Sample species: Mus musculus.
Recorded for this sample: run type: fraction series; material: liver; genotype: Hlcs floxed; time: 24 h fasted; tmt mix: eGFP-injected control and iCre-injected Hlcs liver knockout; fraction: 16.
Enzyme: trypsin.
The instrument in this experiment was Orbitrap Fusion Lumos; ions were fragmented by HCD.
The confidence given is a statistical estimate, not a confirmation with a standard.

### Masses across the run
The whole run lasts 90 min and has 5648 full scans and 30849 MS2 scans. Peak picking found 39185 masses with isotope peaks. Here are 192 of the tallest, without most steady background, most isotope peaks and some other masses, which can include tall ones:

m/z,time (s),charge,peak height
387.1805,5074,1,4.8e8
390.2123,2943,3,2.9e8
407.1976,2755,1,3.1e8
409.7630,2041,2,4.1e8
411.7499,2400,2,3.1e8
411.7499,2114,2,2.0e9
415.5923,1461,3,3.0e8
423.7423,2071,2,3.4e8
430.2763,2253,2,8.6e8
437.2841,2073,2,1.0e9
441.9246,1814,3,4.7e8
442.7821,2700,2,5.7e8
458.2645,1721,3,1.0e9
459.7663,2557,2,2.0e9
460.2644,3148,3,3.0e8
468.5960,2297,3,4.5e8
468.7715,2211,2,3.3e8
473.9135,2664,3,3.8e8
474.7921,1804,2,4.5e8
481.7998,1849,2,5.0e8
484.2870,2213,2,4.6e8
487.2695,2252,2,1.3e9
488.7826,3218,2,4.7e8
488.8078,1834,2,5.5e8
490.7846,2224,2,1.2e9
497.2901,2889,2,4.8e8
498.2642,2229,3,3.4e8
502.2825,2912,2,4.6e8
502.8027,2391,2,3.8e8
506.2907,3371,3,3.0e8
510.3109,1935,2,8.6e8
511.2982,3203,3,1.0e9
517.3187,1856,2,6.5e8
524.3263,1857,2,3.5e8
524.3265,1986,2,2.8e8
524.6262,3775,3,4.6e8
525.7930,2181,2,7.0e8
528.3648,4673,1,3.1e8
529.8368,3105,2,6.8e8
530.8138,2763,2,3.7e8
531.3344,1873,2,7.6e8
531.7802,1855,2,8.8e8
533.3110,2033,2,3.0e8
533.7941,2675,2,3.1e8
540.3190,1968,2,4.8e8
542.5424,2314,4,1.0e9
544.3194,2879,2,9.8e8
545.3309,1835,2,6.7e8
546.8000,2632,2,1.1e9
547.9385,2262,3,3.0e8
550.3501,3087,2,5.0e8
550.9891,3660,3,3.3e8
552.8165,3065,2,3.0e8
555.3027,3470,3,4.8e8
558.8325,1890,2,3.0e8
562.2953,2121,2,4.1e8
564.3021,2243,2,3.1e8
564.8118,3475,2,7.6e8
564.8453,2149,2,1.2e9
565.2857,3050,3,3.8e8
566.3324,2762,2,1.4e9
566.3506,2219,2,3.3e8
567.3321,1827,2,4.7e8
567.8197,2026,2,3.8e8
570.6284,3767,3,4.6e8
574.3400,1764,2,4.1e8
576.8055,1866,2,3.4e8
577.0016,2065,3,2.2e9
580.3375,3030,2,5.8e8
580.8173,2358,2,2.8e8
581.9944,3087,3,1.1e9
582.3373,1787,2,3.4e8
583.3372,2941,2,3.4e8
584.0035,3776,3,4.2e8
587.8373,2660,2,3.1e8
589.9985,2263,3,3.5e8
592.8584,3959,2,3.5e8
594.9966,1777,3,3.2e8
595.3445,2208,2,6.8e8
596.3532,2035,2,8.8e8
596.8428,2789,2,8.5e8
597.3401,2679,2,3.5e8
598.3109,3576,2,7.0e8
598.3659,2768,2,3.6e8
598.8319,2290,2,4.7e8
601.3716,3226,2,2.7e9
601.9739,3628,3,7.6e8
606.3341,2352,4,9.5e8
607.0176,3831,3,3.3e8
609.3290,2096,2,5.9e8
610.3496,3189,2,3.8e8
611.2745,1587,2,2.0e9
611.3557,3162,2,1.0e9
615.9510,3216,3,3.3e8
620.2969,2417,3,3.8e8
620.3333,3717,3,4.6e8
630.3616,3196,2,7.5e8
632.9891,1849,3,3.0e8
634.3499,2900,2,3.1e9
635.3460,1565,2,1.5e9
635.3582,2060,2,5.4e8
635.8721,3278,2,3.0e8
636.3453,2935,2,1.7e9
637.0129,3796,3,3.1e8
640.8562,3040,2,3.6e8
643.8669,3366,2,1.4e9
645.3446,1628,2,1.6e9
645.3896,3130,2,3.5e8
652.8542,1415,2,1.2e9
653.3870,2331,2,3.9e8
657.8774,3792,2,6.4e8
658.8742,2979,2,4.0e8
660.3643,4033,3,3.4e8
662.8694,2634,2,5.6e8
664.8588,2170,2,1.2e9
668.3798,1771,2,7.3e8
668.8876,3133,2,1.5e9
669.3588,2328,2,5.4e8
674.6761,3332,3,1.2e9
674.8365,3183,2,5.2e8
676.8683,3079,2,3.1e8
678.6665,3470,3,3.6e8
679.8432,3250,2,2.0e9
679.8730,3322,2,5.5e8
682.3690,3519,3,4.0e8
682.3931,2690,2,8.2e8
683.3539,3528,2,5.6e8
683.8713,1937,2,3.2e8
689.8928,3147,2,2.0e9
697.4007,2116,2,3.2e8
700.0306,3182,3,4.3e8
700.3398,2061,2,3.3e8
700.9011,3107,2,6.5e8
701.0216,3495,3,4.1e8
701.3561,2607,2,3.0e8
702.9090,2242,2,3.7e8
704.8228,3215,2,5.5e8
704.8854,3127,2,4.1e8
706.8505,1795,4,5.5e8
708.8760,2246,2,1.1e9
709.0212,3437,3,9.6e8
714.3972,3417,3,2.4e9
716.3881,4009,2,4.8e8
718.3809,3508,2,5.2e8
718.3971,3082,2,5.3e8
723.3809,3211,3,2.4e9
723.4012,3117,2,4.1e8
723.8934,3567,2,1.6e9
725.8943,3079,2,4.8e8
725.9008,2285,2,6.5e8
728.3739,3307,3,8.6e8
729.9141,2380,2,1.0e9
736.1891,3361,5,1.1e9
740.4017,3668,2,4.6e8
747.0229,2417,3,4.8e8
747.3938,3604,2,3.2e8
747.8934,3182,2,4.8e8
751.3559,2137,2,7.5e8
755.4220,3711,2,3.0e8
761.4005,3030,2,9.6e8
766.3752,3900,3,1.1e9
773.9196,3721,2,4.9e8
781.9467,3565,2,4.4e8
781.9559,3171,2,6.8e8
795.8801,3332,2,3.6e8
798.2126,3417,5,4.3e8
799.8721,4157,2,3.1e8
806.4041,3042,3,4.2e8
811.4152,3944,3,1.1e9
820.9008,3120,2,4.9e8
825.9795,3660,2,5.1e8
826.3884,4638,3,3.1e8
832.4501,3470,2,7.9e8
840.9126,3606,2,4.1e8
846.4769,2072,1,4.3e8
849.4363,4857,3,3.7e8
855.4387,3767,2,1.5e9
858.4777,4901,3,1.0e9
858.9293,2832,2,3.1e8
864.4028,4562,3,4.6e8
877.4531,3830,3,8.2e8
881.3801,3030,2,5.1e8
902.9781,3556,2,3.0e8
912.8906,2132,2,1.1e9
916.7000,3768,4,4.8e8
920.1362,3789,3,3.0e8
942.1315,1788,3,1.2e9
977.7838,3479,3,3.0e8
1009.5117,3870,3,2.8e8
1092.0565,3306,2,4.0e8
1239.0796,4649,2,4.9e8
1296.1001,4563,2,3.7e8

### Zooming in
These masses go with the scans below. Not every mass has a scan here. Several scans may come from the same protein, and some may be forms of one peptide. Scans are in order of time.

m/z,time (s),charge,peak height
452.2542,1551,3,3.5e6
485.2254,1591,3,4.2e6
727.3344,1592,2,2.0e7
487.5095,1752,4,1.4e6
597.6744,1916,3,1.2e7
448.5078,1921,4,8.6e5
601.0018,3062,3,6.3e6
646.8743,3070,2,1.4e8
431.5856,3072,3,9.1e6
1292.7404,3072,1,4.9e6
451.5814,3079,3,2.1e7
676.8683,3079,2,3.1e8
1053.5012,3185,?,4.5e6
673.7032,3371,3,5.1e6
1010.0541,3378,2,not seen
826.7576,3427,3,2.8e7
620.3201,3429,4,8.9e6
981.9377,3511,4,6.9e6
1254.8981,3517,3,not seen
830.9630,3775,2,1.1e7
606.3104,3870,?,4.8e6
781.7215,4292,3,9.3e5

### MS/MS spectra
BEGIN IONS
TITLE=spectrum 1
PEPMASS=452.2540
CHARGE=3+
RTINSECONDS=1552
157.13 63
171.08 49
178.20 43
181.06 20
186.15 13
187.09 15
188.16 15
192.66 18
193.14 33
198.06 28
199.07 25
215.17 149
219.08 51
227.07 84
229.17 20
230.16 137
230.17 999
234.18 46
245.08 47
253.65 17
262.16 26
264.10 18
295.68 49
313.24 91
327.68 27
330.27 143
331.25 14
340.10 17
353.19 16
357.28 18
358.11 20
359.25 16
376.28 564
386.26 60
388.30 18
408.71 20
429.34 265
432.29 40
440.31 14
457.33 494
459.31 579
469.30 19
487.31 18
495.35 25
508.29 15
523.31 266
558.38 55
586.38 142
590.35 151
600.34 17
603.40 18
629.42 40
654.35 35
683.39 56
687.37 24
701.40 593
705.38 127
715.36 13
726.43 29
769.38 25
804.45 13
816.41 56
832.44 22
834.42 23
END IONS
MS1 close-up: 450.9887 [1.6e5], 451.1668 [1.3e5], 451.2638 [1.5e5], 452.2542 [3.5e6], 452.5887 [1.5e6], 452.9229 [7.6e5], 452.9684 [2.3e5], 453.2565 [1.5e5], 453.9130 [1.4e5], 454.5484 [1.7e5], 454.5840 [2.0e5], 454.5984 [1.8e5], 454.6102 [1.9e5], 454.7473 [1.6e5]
Assignment: K[TMT6plex]VEDMM[Oxidation]K[TMT6plex]
Confidence: moderate
Also possible: none in contention
Source protein: Elongation factor 2 (Eef2, P58252), if the peptide is right
Peak identities:
230.17,intact tag
701.40,b4
459.31,y2-CH4SO
376.28,y1
457.33,b2
523.31,y2
429.34,a2
590.35,y3-CH4SO
330.27,a1
586.38,b3
230.16,y2-CH4SO++
705.38,y4-CH4SO
227.07,internal ED-H2O
683.39,b4-H2O
558.38,a3
295.68,y3-CH4SO++
245.08,internal ED
654.35,y3
327.68,y3++
262.16,y2++
769.38,y4
834.42,y5-CH4SO
832.44,b5
253.65,y2-NH3++
359.25,y1-NH3
440.31,b2-NH3
804.45,a5

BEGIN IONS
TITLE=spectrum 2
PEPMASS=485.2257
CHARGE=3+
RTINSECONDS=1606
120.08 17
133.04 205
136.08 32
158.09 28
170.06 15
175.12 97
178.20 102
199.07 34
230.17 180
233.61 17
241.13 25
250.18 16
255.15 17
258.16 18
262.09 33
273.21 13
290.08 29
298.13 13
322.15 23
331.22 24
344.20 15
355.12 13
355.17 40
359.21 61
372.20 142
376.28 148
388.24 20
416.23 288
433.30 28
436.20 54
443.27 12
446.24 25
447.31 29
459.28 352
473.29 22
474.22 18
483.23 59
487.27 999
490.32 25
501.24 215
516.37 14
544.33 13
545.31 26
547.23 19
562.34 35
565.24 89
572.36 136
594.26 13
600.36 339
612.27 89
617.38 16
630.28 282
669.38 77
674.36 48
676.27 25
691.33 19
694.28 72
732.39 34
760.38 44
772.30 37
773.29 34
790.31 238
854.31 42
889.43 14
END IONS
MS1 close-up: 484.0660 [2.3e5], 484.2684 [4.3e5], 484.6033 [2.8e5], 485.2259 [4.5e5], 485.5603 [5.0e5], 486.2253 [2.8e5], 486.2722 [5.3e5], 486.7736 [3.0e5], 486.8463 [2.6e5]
Assignment: [TMT6plex]-EGALC[Carbamidomethyl]EENM[Oxidation]R
Confidence: very strong
Also possible: none in contention
Source protein: Elongation factor 2 (Eef2, P58252)
Peak identities:
487.27,b3
459.28,a3
600.36,b4
416.23,b2
630.28,y5-CH4SO
790.31,y6-CH4SO
501.24,y4-CH4SO
133.04,Imm-C(cam)
230.17,intact tag
372.20,y3-CH4SO
572.36,a4
175.12,y1
565.24,y4
694.28,y5
359.21,b1
436.20,y3
760.38,b5
854.31,y6
732.39,a5
262.09,internal NM[Oxidation]
290.08,internal C[Carbamidomethyl]E
158.09,y1-NH3
676.27,y5-H2O
331.22,a1
322.15,y2
388.24,a2
547.23,y4-H2O
258.16,y2-CH4SO
889.43,b6

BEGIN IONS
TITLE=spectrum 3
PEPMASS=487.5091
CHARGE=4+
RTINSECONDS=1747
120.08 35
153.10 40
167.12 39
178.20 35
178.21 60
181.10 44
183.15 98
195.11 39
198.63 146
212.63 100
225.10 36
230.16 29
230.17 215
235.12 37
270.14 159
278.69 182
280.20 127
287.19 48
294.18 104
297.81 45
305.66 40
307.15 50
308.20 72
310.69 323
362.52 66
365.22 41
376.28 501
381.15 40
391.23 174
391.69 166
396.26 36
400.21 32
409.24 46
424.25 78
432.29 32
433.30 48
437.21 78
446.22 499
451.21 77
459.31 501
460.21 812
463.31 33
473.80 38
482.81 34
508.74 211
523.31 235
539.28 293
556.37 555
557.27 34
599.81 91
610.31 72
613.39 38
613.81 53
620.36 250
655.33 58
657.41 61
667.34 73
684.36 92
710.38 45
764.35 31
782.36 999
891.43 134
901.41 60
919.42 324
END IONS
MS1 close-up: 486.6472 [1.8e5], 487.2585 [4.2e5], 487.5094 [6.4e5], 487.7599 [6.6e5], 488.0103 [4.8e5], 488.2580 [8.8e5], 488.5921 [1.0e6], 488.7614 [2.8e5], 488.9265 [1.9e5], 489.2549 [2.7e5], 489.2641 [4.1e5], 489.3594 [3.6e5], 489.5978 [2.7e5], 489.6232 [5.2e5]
Assignment: [TMT6plex]-GHDAGDHPPITPM[Oxidation]K[TMT6plex]
Confidence: very strong
Also possible: none in contention
Source protein: DNA topoisomerase 3-beta-1 (Top3b, Q9Z321)
Peak identities:
782.36,b6
460.21,b7++
556.37,y3-CH4SO
459.31,y2-CH4SO
376.28,y1
919.42,b7
310.69,y3++
539.28,b3
620.36,y3
523.31,y2
230.17,intact tag
508.74,b8++
278.69,y3-CH4SO++
391.69,b6++
270.14,b3++
891.43,a7
212.63,b2++
424.25,b2
451.21,b7-H2O++
667.34,b5
308.20,internal PPI
610.31,b4
657.41,y4-CH4SO
901.41,b7-H2O
655.33,b11-H2O++
613.81,b10++
307.15,b7+++
287.19,b1
409.24,internal PPIT
305.66,b4++
381.15,internal HDAG
195.11,internal PP
167.12,internal PP-CO
235.12,internal HP
396.26,a2
557.27,b9++
764.35,b6-H2O

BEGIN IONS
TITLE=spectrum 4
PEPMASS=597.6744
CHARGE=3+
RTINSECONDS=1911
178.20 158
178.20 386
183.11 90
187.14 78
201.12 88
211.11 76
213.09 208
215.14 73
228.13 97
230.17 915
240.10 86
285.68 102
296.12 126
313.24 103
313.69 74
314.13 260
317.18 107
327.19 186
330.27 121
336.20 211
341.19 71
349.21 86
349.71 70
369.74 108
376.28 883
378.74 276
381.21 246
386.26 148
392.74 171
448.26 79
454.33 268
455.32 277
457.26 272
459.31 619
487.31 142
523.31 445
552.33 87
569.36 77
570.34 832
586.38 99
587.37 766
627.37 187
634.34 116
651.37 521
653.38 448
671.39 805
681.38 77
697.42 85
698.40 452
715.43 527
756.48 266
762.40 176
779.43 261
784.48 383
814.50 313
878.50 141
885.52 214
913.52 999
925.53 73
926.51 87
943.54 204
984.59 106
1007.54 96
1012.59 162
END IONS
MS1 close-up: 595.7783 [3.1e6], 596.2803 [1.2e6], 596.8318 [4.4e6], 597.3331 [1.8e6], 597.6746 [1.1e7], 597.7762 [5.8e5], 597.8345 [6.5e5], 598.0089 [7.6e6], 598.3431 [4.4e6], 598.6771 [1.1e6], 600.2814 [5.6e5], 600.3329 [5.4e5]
Assignment: K[TMT6plex]PDTIEVQQM[Oxidation]K[TMT6plex]
Confidence: very strong
Also possible: none in contention
Source protein: Moesin (Msn, P26041) (or a close relative)
Peak identities:
913.52,b6
230.17,intact tag
376.28,y1
570.34,b3
671.39,b4
587.37,y3-CH4SO
459.31,y2-CH4SO
715.43,y4-CH4SO
651.37,y3
653.38,b4-H2O
523.31,y2
784.48,b5
814.50,y5-CH4SO
455.32,b2
457.26,b6++
756.48,a5
779.43,y4
314.13,internal PDT
885.52,a6
336.20,b4++
213.09,internal PD
943.54,y6-CH4SO
327.19,b4-H2O++
762.40,y4-NH3
392.74,b5++
1012.59,b7
878.50,y5
296.12,internal PDT-H2O
330.27,a1
634.34,y3-NH3
984.59,a7
285.68,b3++
228.13,internal VQ
1007.54,y6
552.33,b3-H2O
448.26,b6-H2O++
187.14,internal TI-CO
215.14,internal TI

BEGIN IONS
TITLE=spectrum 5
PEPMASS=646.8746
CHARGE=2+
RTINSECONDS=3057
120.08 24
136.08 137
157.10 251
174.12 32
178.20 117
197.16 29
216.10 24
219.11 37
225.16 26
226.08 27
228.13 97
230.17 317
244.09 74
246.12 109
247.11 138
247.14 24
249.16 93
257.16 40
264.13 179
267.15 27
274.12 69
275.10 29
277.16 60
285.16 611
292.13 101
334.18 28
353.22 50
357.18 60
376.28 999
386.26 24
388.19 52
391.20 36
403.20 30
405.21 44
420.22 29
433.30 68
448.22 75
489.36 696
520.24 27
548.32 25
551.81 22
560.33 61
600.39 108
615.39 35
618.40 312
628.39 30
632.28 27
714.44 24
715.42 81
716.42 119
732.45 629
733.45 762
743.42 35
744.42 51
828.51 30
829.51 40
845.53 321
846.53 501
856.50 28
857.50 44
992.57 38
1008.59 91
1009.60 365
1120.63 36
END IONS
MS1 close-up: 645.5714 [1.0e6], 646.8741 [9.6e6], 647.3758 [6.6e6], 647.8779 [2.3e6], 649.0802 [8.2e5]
Assignment: GVQYLNEIK[TMT6plex]
Confidence: very strong
Also possible: none in contention
Source protein: Elongation factor 2 (Eef2, P58252)
Peak identities:
376.28,y1
489.36,y2
732.45,y4
285.16,b3
845.53,y5
230.17,intact tag
618.40,y3
157.10,b2
264.13,internal QY-CO
136.08,Imm-Y
600.39,y3-H2O
292.13,internal QY
228.13,internal VQ
249.16,internal YL-CO
1008.59,y6
715.42,y4-NH3
448.22,b4
244.09,internal NE
277.16,internal YL
357.18,internal LNE
405.21,internal QYL
257.16,a3
391.20,internal VQY
828.51,y5-NH3
420.22,a4
226.08,internal NE-H2O
520.24,internal YLNE
267.15,b3-H2O
216.10,internal NE-CO
714.44,y4-H2O

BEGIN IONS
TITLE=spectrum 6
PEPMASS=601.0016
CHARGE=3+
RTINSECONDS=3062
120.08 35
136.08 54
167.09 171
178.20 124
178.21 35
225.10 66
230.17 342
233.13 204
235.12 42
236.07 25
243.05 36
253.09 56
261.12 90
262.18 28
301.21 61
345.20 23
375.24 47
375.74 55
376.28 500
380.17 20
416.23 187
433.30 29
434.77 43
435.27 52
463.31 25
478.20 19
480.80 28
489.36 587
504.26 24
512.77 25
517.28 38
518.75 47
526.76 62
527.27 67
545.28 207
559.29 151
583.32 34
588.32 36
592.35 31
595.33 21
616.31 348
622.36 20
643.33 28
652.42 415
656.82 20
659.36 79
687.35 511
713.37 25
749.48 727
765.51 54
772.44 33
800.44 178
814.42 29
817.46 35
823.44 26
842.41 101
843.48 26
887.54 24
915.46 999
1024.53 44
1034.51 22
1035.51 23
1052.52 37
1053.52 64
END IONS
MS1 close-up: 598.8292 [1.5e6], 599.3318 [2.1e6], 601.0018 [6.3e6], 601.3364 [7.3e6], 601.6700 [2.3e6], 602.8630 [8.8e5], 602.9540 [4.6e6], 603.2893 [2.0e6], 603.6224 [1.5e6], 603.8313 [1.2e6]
Assignment: [TMT6plex]-ADEAALDHPYLK[TMT6plex]
Confidence: very strong
Also possible: none in contention
Source protein: COMM domain-containing protein 3 (Commd3, Q63829)
Peak identities:
915.46,b7
749.48,y4
489.36,y2
687.35,b5
376.28,y1
652.42,y3
616.31,b4
230.17,intact tag
545.28,b3
233.13,internal PY-CO
416.23,b2
800.44,b6
261.12,internal PY
659.36,a5
527.27,b3-H2O
225.10,internal DH-CO
526.76,b8++
301.21,b1
253.09,internal DH
136.08,Imm-Y
375.24,y4++
1024.53,a8
235.12,internal HP
517.28,a3
1052.52,b8
588.32,a4
772.44,a6
713.37,b11++
1035.51,b8-H2O isotope
1034.51,b8-H2O
656.82,b10++

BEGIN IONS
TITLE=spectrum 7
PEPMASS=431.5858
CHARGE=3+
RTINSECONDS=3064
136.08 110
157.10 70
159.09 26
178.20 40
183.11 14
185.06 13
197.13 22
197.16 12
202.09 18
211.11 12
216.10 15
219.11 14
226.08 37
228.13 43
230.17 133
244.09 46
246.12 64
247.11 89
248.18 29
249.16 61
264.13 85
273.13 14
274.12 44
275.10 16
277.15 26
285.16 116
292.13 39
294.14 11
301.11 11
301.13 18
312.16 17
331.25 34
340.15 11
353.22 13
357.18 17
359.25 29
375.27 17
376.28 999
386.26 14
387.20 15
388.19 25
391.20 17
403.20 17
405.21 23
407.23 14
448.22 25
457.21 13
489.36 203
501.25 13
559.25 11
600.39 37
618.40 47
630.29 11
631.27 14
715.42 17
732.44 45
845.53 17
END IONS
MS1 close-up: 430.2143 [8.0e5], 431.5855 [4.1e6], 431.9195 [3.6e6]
Same neutral mass as scan 5, in a different charge state and at about the same time. Shared peaks include scan 5's b2, b3, b4, y1, y2, y3, y4 and y5.
Assignment: GVQYLNEIK[TMT6plex]
Confidence: very strong
Also possible: none in contention
Source protein: Elongation factor 2 (Eef2, P58252)
Peak identities:
376.28,y1
489.36,y2
230.17,intact tag
285.16,b3
136.08,Imm-Y
264.13,internal QY-CO
157.10,b2
249.16,internal YL-CO
618.40,y3
244.09,internal NE
732.44,y4
228.13,internal VQ
292.13,internal QY
600.39,y3-H2O
226.08,internal NE-H2O
359.25,y1-NH3
277.15,internal YL
448.22,b4
405.21,internal QYL
845.53,y5
715.42,y4-NH3
357.18,internal LNE
391.20,internal VQY
216.10,internal NE-CO

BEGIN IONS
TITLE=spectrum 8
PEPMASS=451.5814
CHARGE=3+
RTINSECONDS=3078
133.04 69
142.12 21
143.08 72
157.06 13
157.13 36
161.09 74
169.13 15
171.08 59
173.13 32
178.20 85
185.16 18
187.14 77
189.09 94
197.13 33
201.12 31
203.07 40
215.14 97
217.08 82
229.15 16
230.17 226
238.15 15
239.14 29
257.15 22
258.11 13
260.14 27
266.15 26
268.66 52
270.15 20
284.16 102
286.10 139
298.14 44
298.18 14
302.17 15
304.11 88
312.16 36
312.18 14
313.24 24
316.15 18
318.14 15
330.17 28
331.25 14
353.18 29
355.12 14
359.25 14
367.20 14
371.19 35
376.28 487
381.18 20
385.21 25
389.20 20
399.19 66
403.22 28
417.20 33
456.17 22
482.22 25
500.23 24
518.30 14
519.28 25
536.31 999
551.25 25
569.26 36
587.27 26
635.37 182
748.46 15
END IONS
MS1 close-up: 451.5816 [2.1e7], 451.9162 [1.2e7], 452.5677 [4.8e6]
Assignment: STLTDSLVC[Carbamidomethyl]K[TMT6plex]
Confidence: very strong
Also possible: none in contention
Source protein: Elongation factor 2 (Eef2, P58252)
Peak identities:
536.31,y2
376.28,y1
230.17,intact tag
635.37,y3
286.10,internal TDS-H2O
284.16,b3-H2O
215.14,internal TL
189.09,b2
304.11,internal TDS
217.08,internal TD
187.14,internal TL-CO
161.09,a2
133.04,Imm-C(cam)
171.08,b2-H2O
268.66,y2++
298.14,internal DSL-H2O
203.07,internal DS
312.16,internal LTD-H2O
197.13,internal TL-H2O
417.20,internal LTDS
173.13,internal SL-CO
201.12,internal SL
330.17,internal LTD
403.22,b4
260.14,y2-NH3++
587.27,b6-H2O
385.21,b4-H2O
519.28,y2-NH3
500.23,b5-H2O
316.15,internal DSL
748.46,y4
302.17,b3
359.25,y1-NH3
518.30,y2-H2O

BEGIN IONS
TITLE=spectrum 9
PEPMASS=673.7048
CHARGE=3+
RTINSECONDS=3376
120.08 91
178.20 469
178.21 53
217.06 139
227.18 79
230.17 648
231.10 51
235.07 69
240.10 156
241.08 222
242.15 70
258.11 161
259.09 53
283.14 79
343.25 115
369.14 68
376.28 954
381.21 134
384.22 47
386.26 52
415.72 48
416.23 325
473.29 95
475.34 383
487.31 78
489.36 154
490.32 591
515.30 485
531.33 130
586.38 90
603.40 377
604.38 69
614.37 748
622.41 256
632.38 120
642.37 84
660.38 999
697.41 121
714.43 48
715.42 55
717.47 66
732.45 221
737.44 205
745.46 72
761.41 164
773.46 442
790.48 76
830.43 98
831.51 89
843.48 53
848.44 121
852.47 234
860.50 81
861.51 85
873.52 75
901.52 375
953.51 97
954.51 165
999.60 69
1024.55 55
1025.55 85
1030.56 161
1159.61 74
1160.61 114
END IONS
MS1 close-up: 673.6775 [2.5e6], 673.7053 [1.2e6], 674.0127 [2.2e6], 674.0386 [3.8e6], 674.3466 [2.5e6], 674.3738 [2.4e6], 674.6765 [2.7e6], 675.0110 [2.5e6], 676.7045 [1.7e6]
Assignment: [TMT6plex]-LSTELQEEQELNK[TMT6plex]
Confidence: very strong
Also possible: none in contention
Source protein: BRCA1-associated protein (Brap, Q99MP8)
Peak identities:
660.38,b4
376.28,y1
230.17,intact tag
490.32,y2
773.46,b5
603.40,y3
901.52,b6
241.08,internal EE-H2O
732.45,y4
1030.56,b7
258.11,internal QE
240.10,internal QE-H2O
531.33,b3
632.38,a4
343.25,b1
473.29,y2-NH3
586.38,y3-NH3
861.51,y5 isotope
642.37,b4-H2O
860.50,y5
873.52,a6
1159.61,b8
745.46,a5
242.15,internal LQ
715.42,y4-NH3
843.48,y5-NH3
259.09,internal EE
231.10,internal TE
714.43,y4-H2O
Looks chimeric with: [TMT6plex]-ADVVM[Oxidation]SM[Oxidation]ATDDFVK[TMT6plex] (3+, m/z 673.68): b2 416.23, y2 475.34, b3 515.30, b4 614.37, y3 622.41, y4 737.44, b5 761.41, b6 848.44, y5 852.47, y6 953.51, y7 1024.55

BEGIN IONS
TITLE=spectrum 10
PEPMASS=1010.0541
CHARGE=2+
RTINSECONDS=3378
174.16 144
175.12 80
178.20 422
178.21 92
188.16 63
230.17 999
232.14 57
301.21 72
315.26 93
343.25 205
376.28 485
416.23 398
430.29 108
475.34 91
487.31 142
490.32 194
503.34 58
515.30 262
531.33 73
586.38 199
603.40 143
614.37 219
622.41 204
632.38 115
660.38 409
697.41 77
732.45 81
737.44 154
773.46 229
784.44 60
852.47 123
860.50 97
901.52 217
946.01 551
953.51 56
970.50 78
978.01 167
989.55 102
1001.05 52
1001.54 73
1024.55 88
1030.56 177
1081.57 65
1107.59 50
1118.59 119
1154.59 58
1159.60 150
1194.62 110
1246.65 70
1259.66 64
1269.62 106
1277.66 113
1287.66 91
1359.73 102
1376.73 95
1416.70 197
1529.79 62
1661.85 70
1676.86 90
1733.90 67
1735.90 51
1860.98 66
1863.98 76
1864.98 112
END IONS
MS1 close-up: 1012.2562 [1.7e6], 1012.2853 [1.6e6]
Same neutral mass as scan 9, at another charge and at about the same time. Recurring here: that scan's b6, b7, b8, y1, y2, y3, y4 and y5.
Assignment: [TMT6plex]-LSTELQEEQELNK[TMT6plex]
Confidence: very strong
Also possible: none in contention
Source protein: BRCA1-associated protein (Brap, Q99MP8)
Peak identities:
230.17,intact tag
376.28,y1
660.38,b4
773.46,b5
901.52,b6
343.25,b1
586.38,y3-NH3
1416.70,b10
490.32,y2
1030.56,b7
1159.60,b8
603.40,y3
1118.59,y7
632.38,a4
430.29,b2
1359.73,y9
989.55,y6
860.50,y5
315.26,a1
1287.66,b9
1676.86,y12
732.45,y4
531.33,b3
1001.54,prec-NH3++
1246.65,y8
1259.66,a9
1529.79,b11
503.34,a3
1001.05,prec-H2O++

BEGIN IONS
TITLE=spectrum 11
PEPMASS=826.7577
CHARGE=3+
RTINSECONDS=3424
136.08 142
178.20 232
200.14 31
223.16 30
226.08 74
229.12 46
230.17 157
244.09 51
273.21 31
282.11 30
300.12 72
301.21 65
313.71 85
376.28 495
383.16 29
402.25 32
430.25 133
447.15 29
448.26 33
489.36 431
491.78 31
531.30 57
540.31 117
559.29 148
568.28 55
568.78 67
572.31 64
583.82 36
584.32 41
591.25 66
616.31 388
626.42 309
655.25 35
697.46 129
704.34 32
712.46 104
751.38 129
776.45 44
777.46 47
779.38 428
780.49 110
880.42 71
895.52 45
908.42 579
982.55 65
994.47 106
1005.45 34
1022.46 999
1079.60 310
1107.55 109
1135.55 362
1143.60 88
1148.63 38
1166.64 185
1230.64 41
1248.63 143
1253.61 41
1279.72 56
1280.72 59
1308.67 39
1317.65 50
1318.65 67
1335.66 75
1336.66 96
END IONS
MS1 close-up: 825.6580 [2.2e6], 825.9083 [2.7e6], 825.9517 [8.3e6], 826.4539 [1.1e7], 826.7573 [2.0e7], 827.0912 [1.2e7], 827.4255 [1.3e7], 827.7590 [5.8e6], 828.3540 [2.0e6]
Assignment: [TMT6plex]-AEEGYENLLSPSDM[Oxidation]AHIK[TMT6plex]
Confidence: very strong
Also possible: none in contention
Source protein: Alpha-2-macroglobulin receptor-associated protein (Lrpap1, P55302)
Peak identities:
1022.46,b7
908.42,b6
376.28,y1
489.36,y2
779.38,b5
616.31,b4
1135.55,b8
1079.60,y8-CH4SO
626.42,y3
1166.64,y9-CH4SO
230.17,intact tag
559.29,b3
1248.63,b9
136.08,Imm-Y
430.25,b2
751.38,a5
697.46,y4
540.31,y8-CH4SO++
780.49,y5-CH4SO
1107.55,a8
994.47,a7
1336.66,b10 isotope
1143.60,y8
313.71,y3++
1335.66,b10
226.08,internal EN-H2O
300.12,internal PSD
880.42,a6
1318.65,b10-H2O isotope
301.21,b1
982.55,y7-CH4SO
572.31,y8++
1280.72,y10-CH4SO isotope
531.30,a3
1279.72,y10-CH4SO
244.09,internal EN
1317.65,b10-H2O
895.52,y6-CH4SO
1230.64,y9
655.25,internal PSDM[Oxidation]AH
402.25,a2
273.21,a1
282.11,internal PSD-H2O
447.15,internal PSDM[Oxidation]

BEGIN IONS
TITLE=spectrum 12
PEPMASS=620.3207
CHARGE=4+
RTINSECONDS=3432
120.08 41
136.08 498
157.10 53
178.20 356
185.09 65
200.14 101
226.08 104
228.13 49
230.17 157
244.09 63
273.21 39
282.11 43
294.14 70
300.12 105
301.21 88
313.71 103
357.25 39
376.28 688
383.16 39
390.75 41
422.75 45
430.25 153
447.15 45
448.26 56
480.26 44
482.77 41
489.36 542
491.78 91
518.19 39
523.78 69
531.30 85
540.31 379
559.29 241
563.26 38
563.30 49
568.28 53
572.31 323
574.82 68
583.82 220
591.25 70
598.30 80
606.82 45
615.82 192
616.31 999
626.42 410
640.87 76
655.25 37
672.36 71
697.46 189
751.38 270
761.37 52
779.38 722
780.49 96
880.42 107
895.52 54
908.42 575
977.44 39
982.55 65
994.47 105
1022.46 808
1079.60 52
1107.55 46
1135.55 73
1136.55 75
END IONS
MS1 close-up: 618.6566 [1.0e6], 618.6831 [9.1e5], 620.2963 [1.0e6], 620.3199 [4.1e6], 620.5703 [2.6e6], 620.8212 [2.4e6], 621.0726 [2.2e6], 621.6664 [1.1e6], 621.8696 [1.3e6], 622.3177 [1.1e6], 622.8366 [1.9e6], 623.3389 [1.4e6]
The same neutral mass as scan 11, at another charge and at about the same time. Recurring here: scan 11's b7, b8, y1, y2, y3, y3++, y4 and y8++.
Assignment: [TMT6plex]-AEEGYENLLSPSDM[Oxidation]AHIK[TMT6plex]
Confidence: very strong
Also possible: none in contention
Source protein: Alpha-2-macroglobulin receptor-associated protein (Lrpap1, P55302)
Peak identities:
616.31,b4
1022.46,b7
779.38,b5
376.28,y1
908.42,b6
489.36,y2
136.08,Imm-Y
626.42,y3
540.31,y8-CH4SO++
572.31,y8++
751.38,a5
559.29,b3
583.82,y9-CH4SO++
615.82,y9++
697.46,y4
230.17,intact tag
430.25,b2
880.42,a6
300.12,internal PSD
994.47,a7
226.08,internal EN-H2O
313.71,y3++
200.14,internal NL-CO
780.49,y5-CH4SO
491.78,y7-CH4SO++
301.21,b1
531.30,a3
598.30,b4-H2O
1136.55,b8 isotope
1135.55,b8
672.36,y10++
523.78,y7++
982.55,y7-CH4SO
185.09,internal SP
244.09,internal EN
448.26,y6-CH4SO++
895.52,y6-CH4SO
157.10,internal SP-CO
1079.60,y8-CH4SO
761.37,b5-H2O
563.30,y8-H2O++
228.13,internal NL
1107.55,a8
447.15,internal PSDM[Oxidation]
606.82,y9-H2O++
422.75,y5++
480.26,y6++
282.11,internal PSD-H2O
390.75,y5-CH4SO++
518.19,internal PSDM[Oxidation]A
273.21,a1
655.25,internal PSDM[Oxidation]AH

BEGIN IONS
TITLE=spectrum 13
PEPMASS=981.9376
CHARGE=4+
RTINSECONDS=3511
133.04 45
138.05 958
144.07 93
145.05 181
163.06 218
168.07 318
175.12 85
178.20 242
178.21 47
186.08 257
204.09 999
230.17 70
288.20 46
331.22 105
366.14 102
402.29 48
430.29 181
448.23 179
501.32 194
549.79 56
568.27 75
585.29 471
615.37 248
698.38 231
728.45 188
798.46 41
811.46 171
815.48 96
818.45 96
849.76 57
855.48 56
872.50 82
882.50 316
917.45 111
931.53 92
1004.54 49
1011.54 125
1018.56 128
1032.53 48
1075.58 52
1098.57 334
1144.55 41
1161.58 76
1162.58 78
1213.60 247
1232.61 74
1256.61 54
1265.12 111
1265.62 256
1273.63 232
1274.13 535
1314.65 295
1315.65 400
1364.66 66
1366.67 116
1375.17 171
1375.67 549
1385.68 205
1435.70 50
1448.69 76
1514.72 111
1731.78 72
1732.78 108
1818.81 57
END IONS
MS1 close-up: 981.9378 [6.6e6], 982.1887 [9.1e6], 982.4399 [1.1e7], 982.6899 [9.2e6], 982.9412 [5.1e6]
Assignment: [TMT6plex]-TVAN[Glycan:HexNAc2Hex6]LSGC[Carbamidomethyl]EATDSEALIHC[Carbamidomethyl]LR
Confidence: strong
Also possible: none in contention
Source protein: Pyrethroid hydrolase Ces2a (Ces2a, Q8QZR3)
Peak identities:
204.09,HexNAc oxonium
138.05,HexNAc fragment oxonium
1274.13,Y0++ isotope
585.29,y4
1315.65,b11-H2O
1098.57,y9
168.07,HexNAc-2H2O oxonium
882.50,y7
1314.65,y11
186.08,HexNAc-H2O oxonium
615.37,b4
1213.60,y10
1273.63,Y0++
698.38,y5
1385.68,y12
501.32,b3
728.45,b5
430.29,b2
448.23,y3
811.46,y6
1375.17,Y1++
1011.54,y8
1514.72,y13
1732.78,y15 isotope
331.22,b1
366.14,HexHexNAc oxonium
815.48,b6
144.07,HexNAc fragment oxonium
175.12,y1
872.50,b7
1162.58,b9 isotope
1448.69,b12
1161.58,b9
568.27,y4-NH3
1232.61,b10
1731.78,y15
230.17,intact tag
1818.81,y16
549.79,y9++
855.48,b7-NH3
1004.54,a8
402.29,a2
1032.53,b8
288.20,y2
133.04,Imm-C(cam)
1144.55,b9-NH3
798.46,b6-NH3

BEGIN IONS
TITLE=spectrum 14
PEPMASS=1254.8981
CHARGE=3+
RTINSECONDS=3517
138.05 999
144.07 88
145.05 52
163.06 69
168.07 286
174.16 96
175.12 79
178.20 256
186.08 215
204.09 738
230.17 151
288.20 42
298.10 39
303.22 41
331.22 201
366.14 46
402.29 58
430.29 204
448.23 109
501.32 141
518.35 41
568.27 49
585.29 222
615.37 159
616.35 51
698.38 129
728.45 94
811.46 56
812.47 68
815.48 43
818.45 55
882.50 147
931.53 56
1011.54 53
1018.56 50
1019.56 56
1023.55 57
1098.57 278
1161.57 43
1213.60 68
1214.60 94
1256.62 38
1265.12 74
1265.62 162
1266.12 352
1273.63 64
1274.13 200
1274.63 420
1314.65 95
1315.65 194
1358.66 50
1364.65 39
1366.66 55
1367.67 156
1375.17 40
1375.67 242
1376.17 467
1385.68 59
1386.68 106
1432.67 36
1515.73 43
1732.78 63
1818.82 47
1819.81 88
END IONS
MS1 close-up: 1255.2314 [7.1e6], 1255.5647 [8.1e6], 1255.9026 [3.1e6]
Assignment: [TMT6plex]-TVAN[Glycan:HexNAc2Hex5]LSGC[Carbamidomethyl]EATDSEALIHC[Carbamidomethyl]LR
Confidence: strong
Also possible: none in contention
Source protein: Pyrethroid hydrolase Ces2a (Ces2a, Q8QZR3)
Peak identities:
138.05,HexNAc fragment oxonium
204.09,HexNAc oxonium
168.07,HexNAc-2H2O oxonium
1098.57,y9
585.29,y4
186.08,HexNAc-H2O oxonium
430.29,b2
331.22,b1
1315.65,b11-H2O
615.37,b4
1367.67,y12-H2O
230.17,intact tag
882.50,y7
501.32,b3
698.38,y5
448.23,y3
1314.65,y11
1214.60,b10-H2O
728.45,b5
144.07,HexNAc fragment oxonium
1819.81,y16 isotope
175.12,y1
1213.60,y10
1273.63,Y0++
1385.68,y12
402.29,a2
811.46,y6
1011.54,y8
568.27,y4-NH3
1818.82,y16
366.14,HexHexNAc oxonium
815.48,b6
1161.57,b9
288.20,y2
303.22,a1
1375.17,Y1++
298.10,internal HC[Carbamidomethyl]

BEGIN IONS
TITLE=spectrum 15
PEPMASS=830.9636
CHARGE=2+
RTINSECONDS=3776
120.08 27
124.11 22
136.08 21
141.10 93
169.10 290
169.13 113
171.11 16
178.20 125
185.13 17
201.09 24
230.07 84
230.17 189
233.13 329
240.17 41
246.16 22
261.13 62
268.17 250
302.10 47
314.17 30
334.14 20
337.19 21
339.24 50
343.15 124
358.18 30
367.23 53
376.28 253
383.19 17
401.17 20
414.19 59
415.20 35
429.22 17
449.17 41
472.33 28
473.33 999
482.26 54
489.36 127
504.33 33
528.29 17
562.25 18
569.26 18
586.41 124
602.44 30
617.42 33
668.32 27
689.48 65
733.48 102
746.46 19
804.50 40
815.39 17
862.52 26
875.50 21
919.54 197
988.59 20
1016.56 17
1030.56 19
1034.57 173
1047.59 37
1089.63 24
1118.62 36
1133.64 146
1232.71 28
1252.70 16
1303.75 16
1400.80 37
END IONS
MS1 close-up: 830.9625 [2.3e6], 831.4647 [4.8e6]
Assignment: M[Oxidation]IPAVVDGEFLPK[TMT6plex]
Confidence: very strong
Also possible: none in contention
Source protein: Pyrethroid hydrolase Ces2a (Ces2a, Q8QZR3)
Peak identities:
473.33,y2
233.13,a2
169.10,internal PA
376.28,y1
268.17,internal PAV
919.54,y6
230.17,intact tag
1034.57,y7
1133.64,y8
586.41,y3
733.48,y4
141.10,internal PA-CO
261.13,b2
482.26,internal PAVVD
367.23,internal PAVV
302.10,internal DGE
449.17,internal DGEF
1400.80,y11
314.17,internal VVD
358.18,b3
1232.71,y9
120.08,Imm-F
862.52,y5
401.17,internal VDGE
334.14,internal GEF
1016.56,y7-H2O
528.29,b5
429.22,b4
1303.75,y10
171.11,internal AV

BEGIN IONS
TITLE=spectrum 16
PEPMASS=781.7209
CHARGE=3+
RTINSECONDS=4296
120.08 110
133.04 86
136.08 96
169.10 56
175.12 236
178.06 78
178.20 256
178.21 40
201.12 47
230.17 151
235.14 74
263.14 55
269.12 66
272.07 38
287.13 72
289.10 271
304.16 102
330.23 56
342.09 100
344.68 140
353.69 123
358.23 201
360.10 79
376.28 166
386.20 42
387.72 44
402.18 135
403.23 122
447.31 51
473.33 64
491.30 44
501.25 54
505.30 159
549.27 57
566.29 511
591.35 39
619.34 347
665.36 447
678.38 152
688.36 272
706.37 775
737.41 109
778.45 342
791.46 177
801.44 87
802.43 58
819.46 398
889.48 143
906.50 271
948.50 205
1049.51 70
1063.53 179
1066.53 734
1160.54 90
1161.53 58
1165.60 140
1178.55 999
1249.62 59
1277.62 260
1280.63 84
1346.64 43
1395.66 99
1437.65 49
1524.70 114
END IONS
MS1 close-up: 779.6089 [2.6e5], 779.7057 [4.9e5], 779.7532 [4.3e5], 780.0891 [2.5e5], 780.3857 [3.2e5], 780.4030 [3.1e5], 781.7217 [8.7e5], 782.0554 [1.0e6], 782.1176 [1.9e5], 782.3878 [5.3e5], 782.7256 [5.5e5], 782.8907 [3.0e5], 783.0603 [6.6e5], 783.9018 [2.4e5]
Assignment: [TMT6plex]-QFNSIEDDVC[Carbamidomethyl]QLVYVER
Confidence: very strong
Also possible: none in contention
Source protein: BRCA1-associated protein (Brap, Q99MP8)
Peak identities:
1178.55,b8
706.37,b4
1066.53,y8
566.29,y4
665.36,y5
819.46,b5
619.34,b3
778.45,y6
688.36,b4-H2O
906.50,y7
289.10,internal C[Carbamidomethyl]Q
1277.62,b9
175.12,y1
948.50,b6
358.23,b1
1063.53,b7
791.46,a5
505.30,b2
678.38,a4
230.17,intact tag
889.48,y7-NH3
1165.60,y9
402.18,internal C[Carbamidomethyl]QL
403.23,y3
1524.70,y12
120.08,Imm-F
304.16,y2
342.09,internal EDD-H2O
1395.66,y11
136.08,Imm-Y
1160.54,b8-H2O
801.44,b5-H2O
133.04,Imm-C(cam)
1280.63,y10
360.10,internal EDD
235.14,internal VY-CO
287.13,y2-NH3
1049.51,y8-NH3
1249.62,a9
802.43,b5-NH3
1161.53,b8-NH3
549.27,y4-NH3
330.23,a1
263.14,internal VY
501.25,internal VC[Carbamidomethyl]QL
1437.65,b10
201.12,internal SI
386.20,y3-NH3
591.35,a3

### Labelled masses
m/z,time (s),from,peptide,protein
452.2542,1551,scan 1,K[TMT6plex]VEDMM[Oxidation]K[TMT6plex] (uncertain),"Eef2, if the peptide is right"
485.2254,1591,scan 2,[TMT6plex]-EGALC[Carbamidomethyl]EENM[Oxidation]R,Eef2
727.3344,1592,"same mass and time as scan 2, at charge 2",[TMT6plex]-EGALC[Carbamidomethyl]EENM[Oxidation]R,Eef2
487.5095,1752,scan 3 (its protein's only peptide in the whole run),[TMT6plex]-GHDAGDHPPITPM[Oxidation]K[TMT6plex],Top3b (rests on one peptide)
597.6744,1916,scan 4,K[TMT6plex]PDTIEVQQM[Oxidation]K[TMT6plex],Msn (or a close relative)
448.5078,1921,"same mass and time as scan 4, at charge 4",K[TMT6plex]PDTIEVQQM[Oxidation]K[TMT6plex],Msn (or a close relative)
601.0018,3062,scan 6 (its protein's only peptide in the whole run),[TMT6plex]-ADEAALDHPYLK[TMT6plex],Commd3 (rests on one peptide)
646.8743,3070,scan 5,GVQYLNEIK[TMT6plex],Eef2
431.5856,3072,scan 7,GVQYLNEIK[TMT6plex],Eef2
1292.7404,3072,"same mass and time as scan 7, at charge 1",GVQYLNEIK[TMT6plex],Eef2
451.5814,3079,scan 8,STLTDSLVC[Carbamidomethyl]K[TMT6plex],Eef2
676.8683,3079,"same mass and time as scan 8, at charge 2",STLTDSLVC[Carbamidomethyl]K[TMT6plex],Eef2
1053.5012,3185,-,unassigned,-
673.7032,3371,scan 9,[TMT6plex]-LSTELQEEQELNK[TMT6plex],Brap
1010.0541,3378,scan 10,[TMT6plex]-LSTELQEEQELNK[TMT6plex],Brap
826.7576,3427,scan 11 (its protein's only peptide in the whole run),[TMT6plex]-AEEGYENLLSPSDM[Oxidation]AHIK[TMT6plex],Lrpap1 (rests on one peptide)
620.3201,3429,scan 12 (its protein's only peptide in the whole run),[TMT6plex]-AEEGYENLLSPSDM[Oxidation]AHIK[TMT6plex],Lrpap1 (rests on one peptide)
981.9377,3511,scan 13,[TMT6plex]-TVAN[Glycan:HexNAc2Hex6]LSGC[Carbamidomethyl]EATDSEALIHC[Carbamidomethyl]LR,Ces2a
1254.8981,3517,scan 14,[TMT6plex]-TVAN[Glycan:HexNAc2Hex5]LSGC[Carbamidomethyl]EATDSEALIHC[Carbamidomethyl]LR,Ces2a
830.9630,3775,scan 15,M[Oxidation]IPAVVDGEFLPK[TMT6plex],Ces2a
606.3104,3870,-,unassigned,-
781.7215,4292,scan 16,[TMT6plex]-QFNSIEDDVC[Carbamidomethyl]QLVYVER,Brap

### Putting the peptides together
- Scans 2, 5, 7 and 8: 3 peptides of Elongation factor 2 (Eef2, P58252). These scans cover residues 33-42, 668-676 and 689-698 of its 858 residues. Scan 1 may belong here too.
- Scans 9, 10 and 16: 2 peptides of BRCA1-associated protein (Brap, Q99MP8). These scans cover residues 224-240 and 482-494 of its 591 residues.
- Scans 13, 14 and 15: 2 peptides of Pyrethroid hydrolase Ces2a (Ces2a, Q8QZR3). These scans cover residues 272-292 and 308-320 of its 558 residues.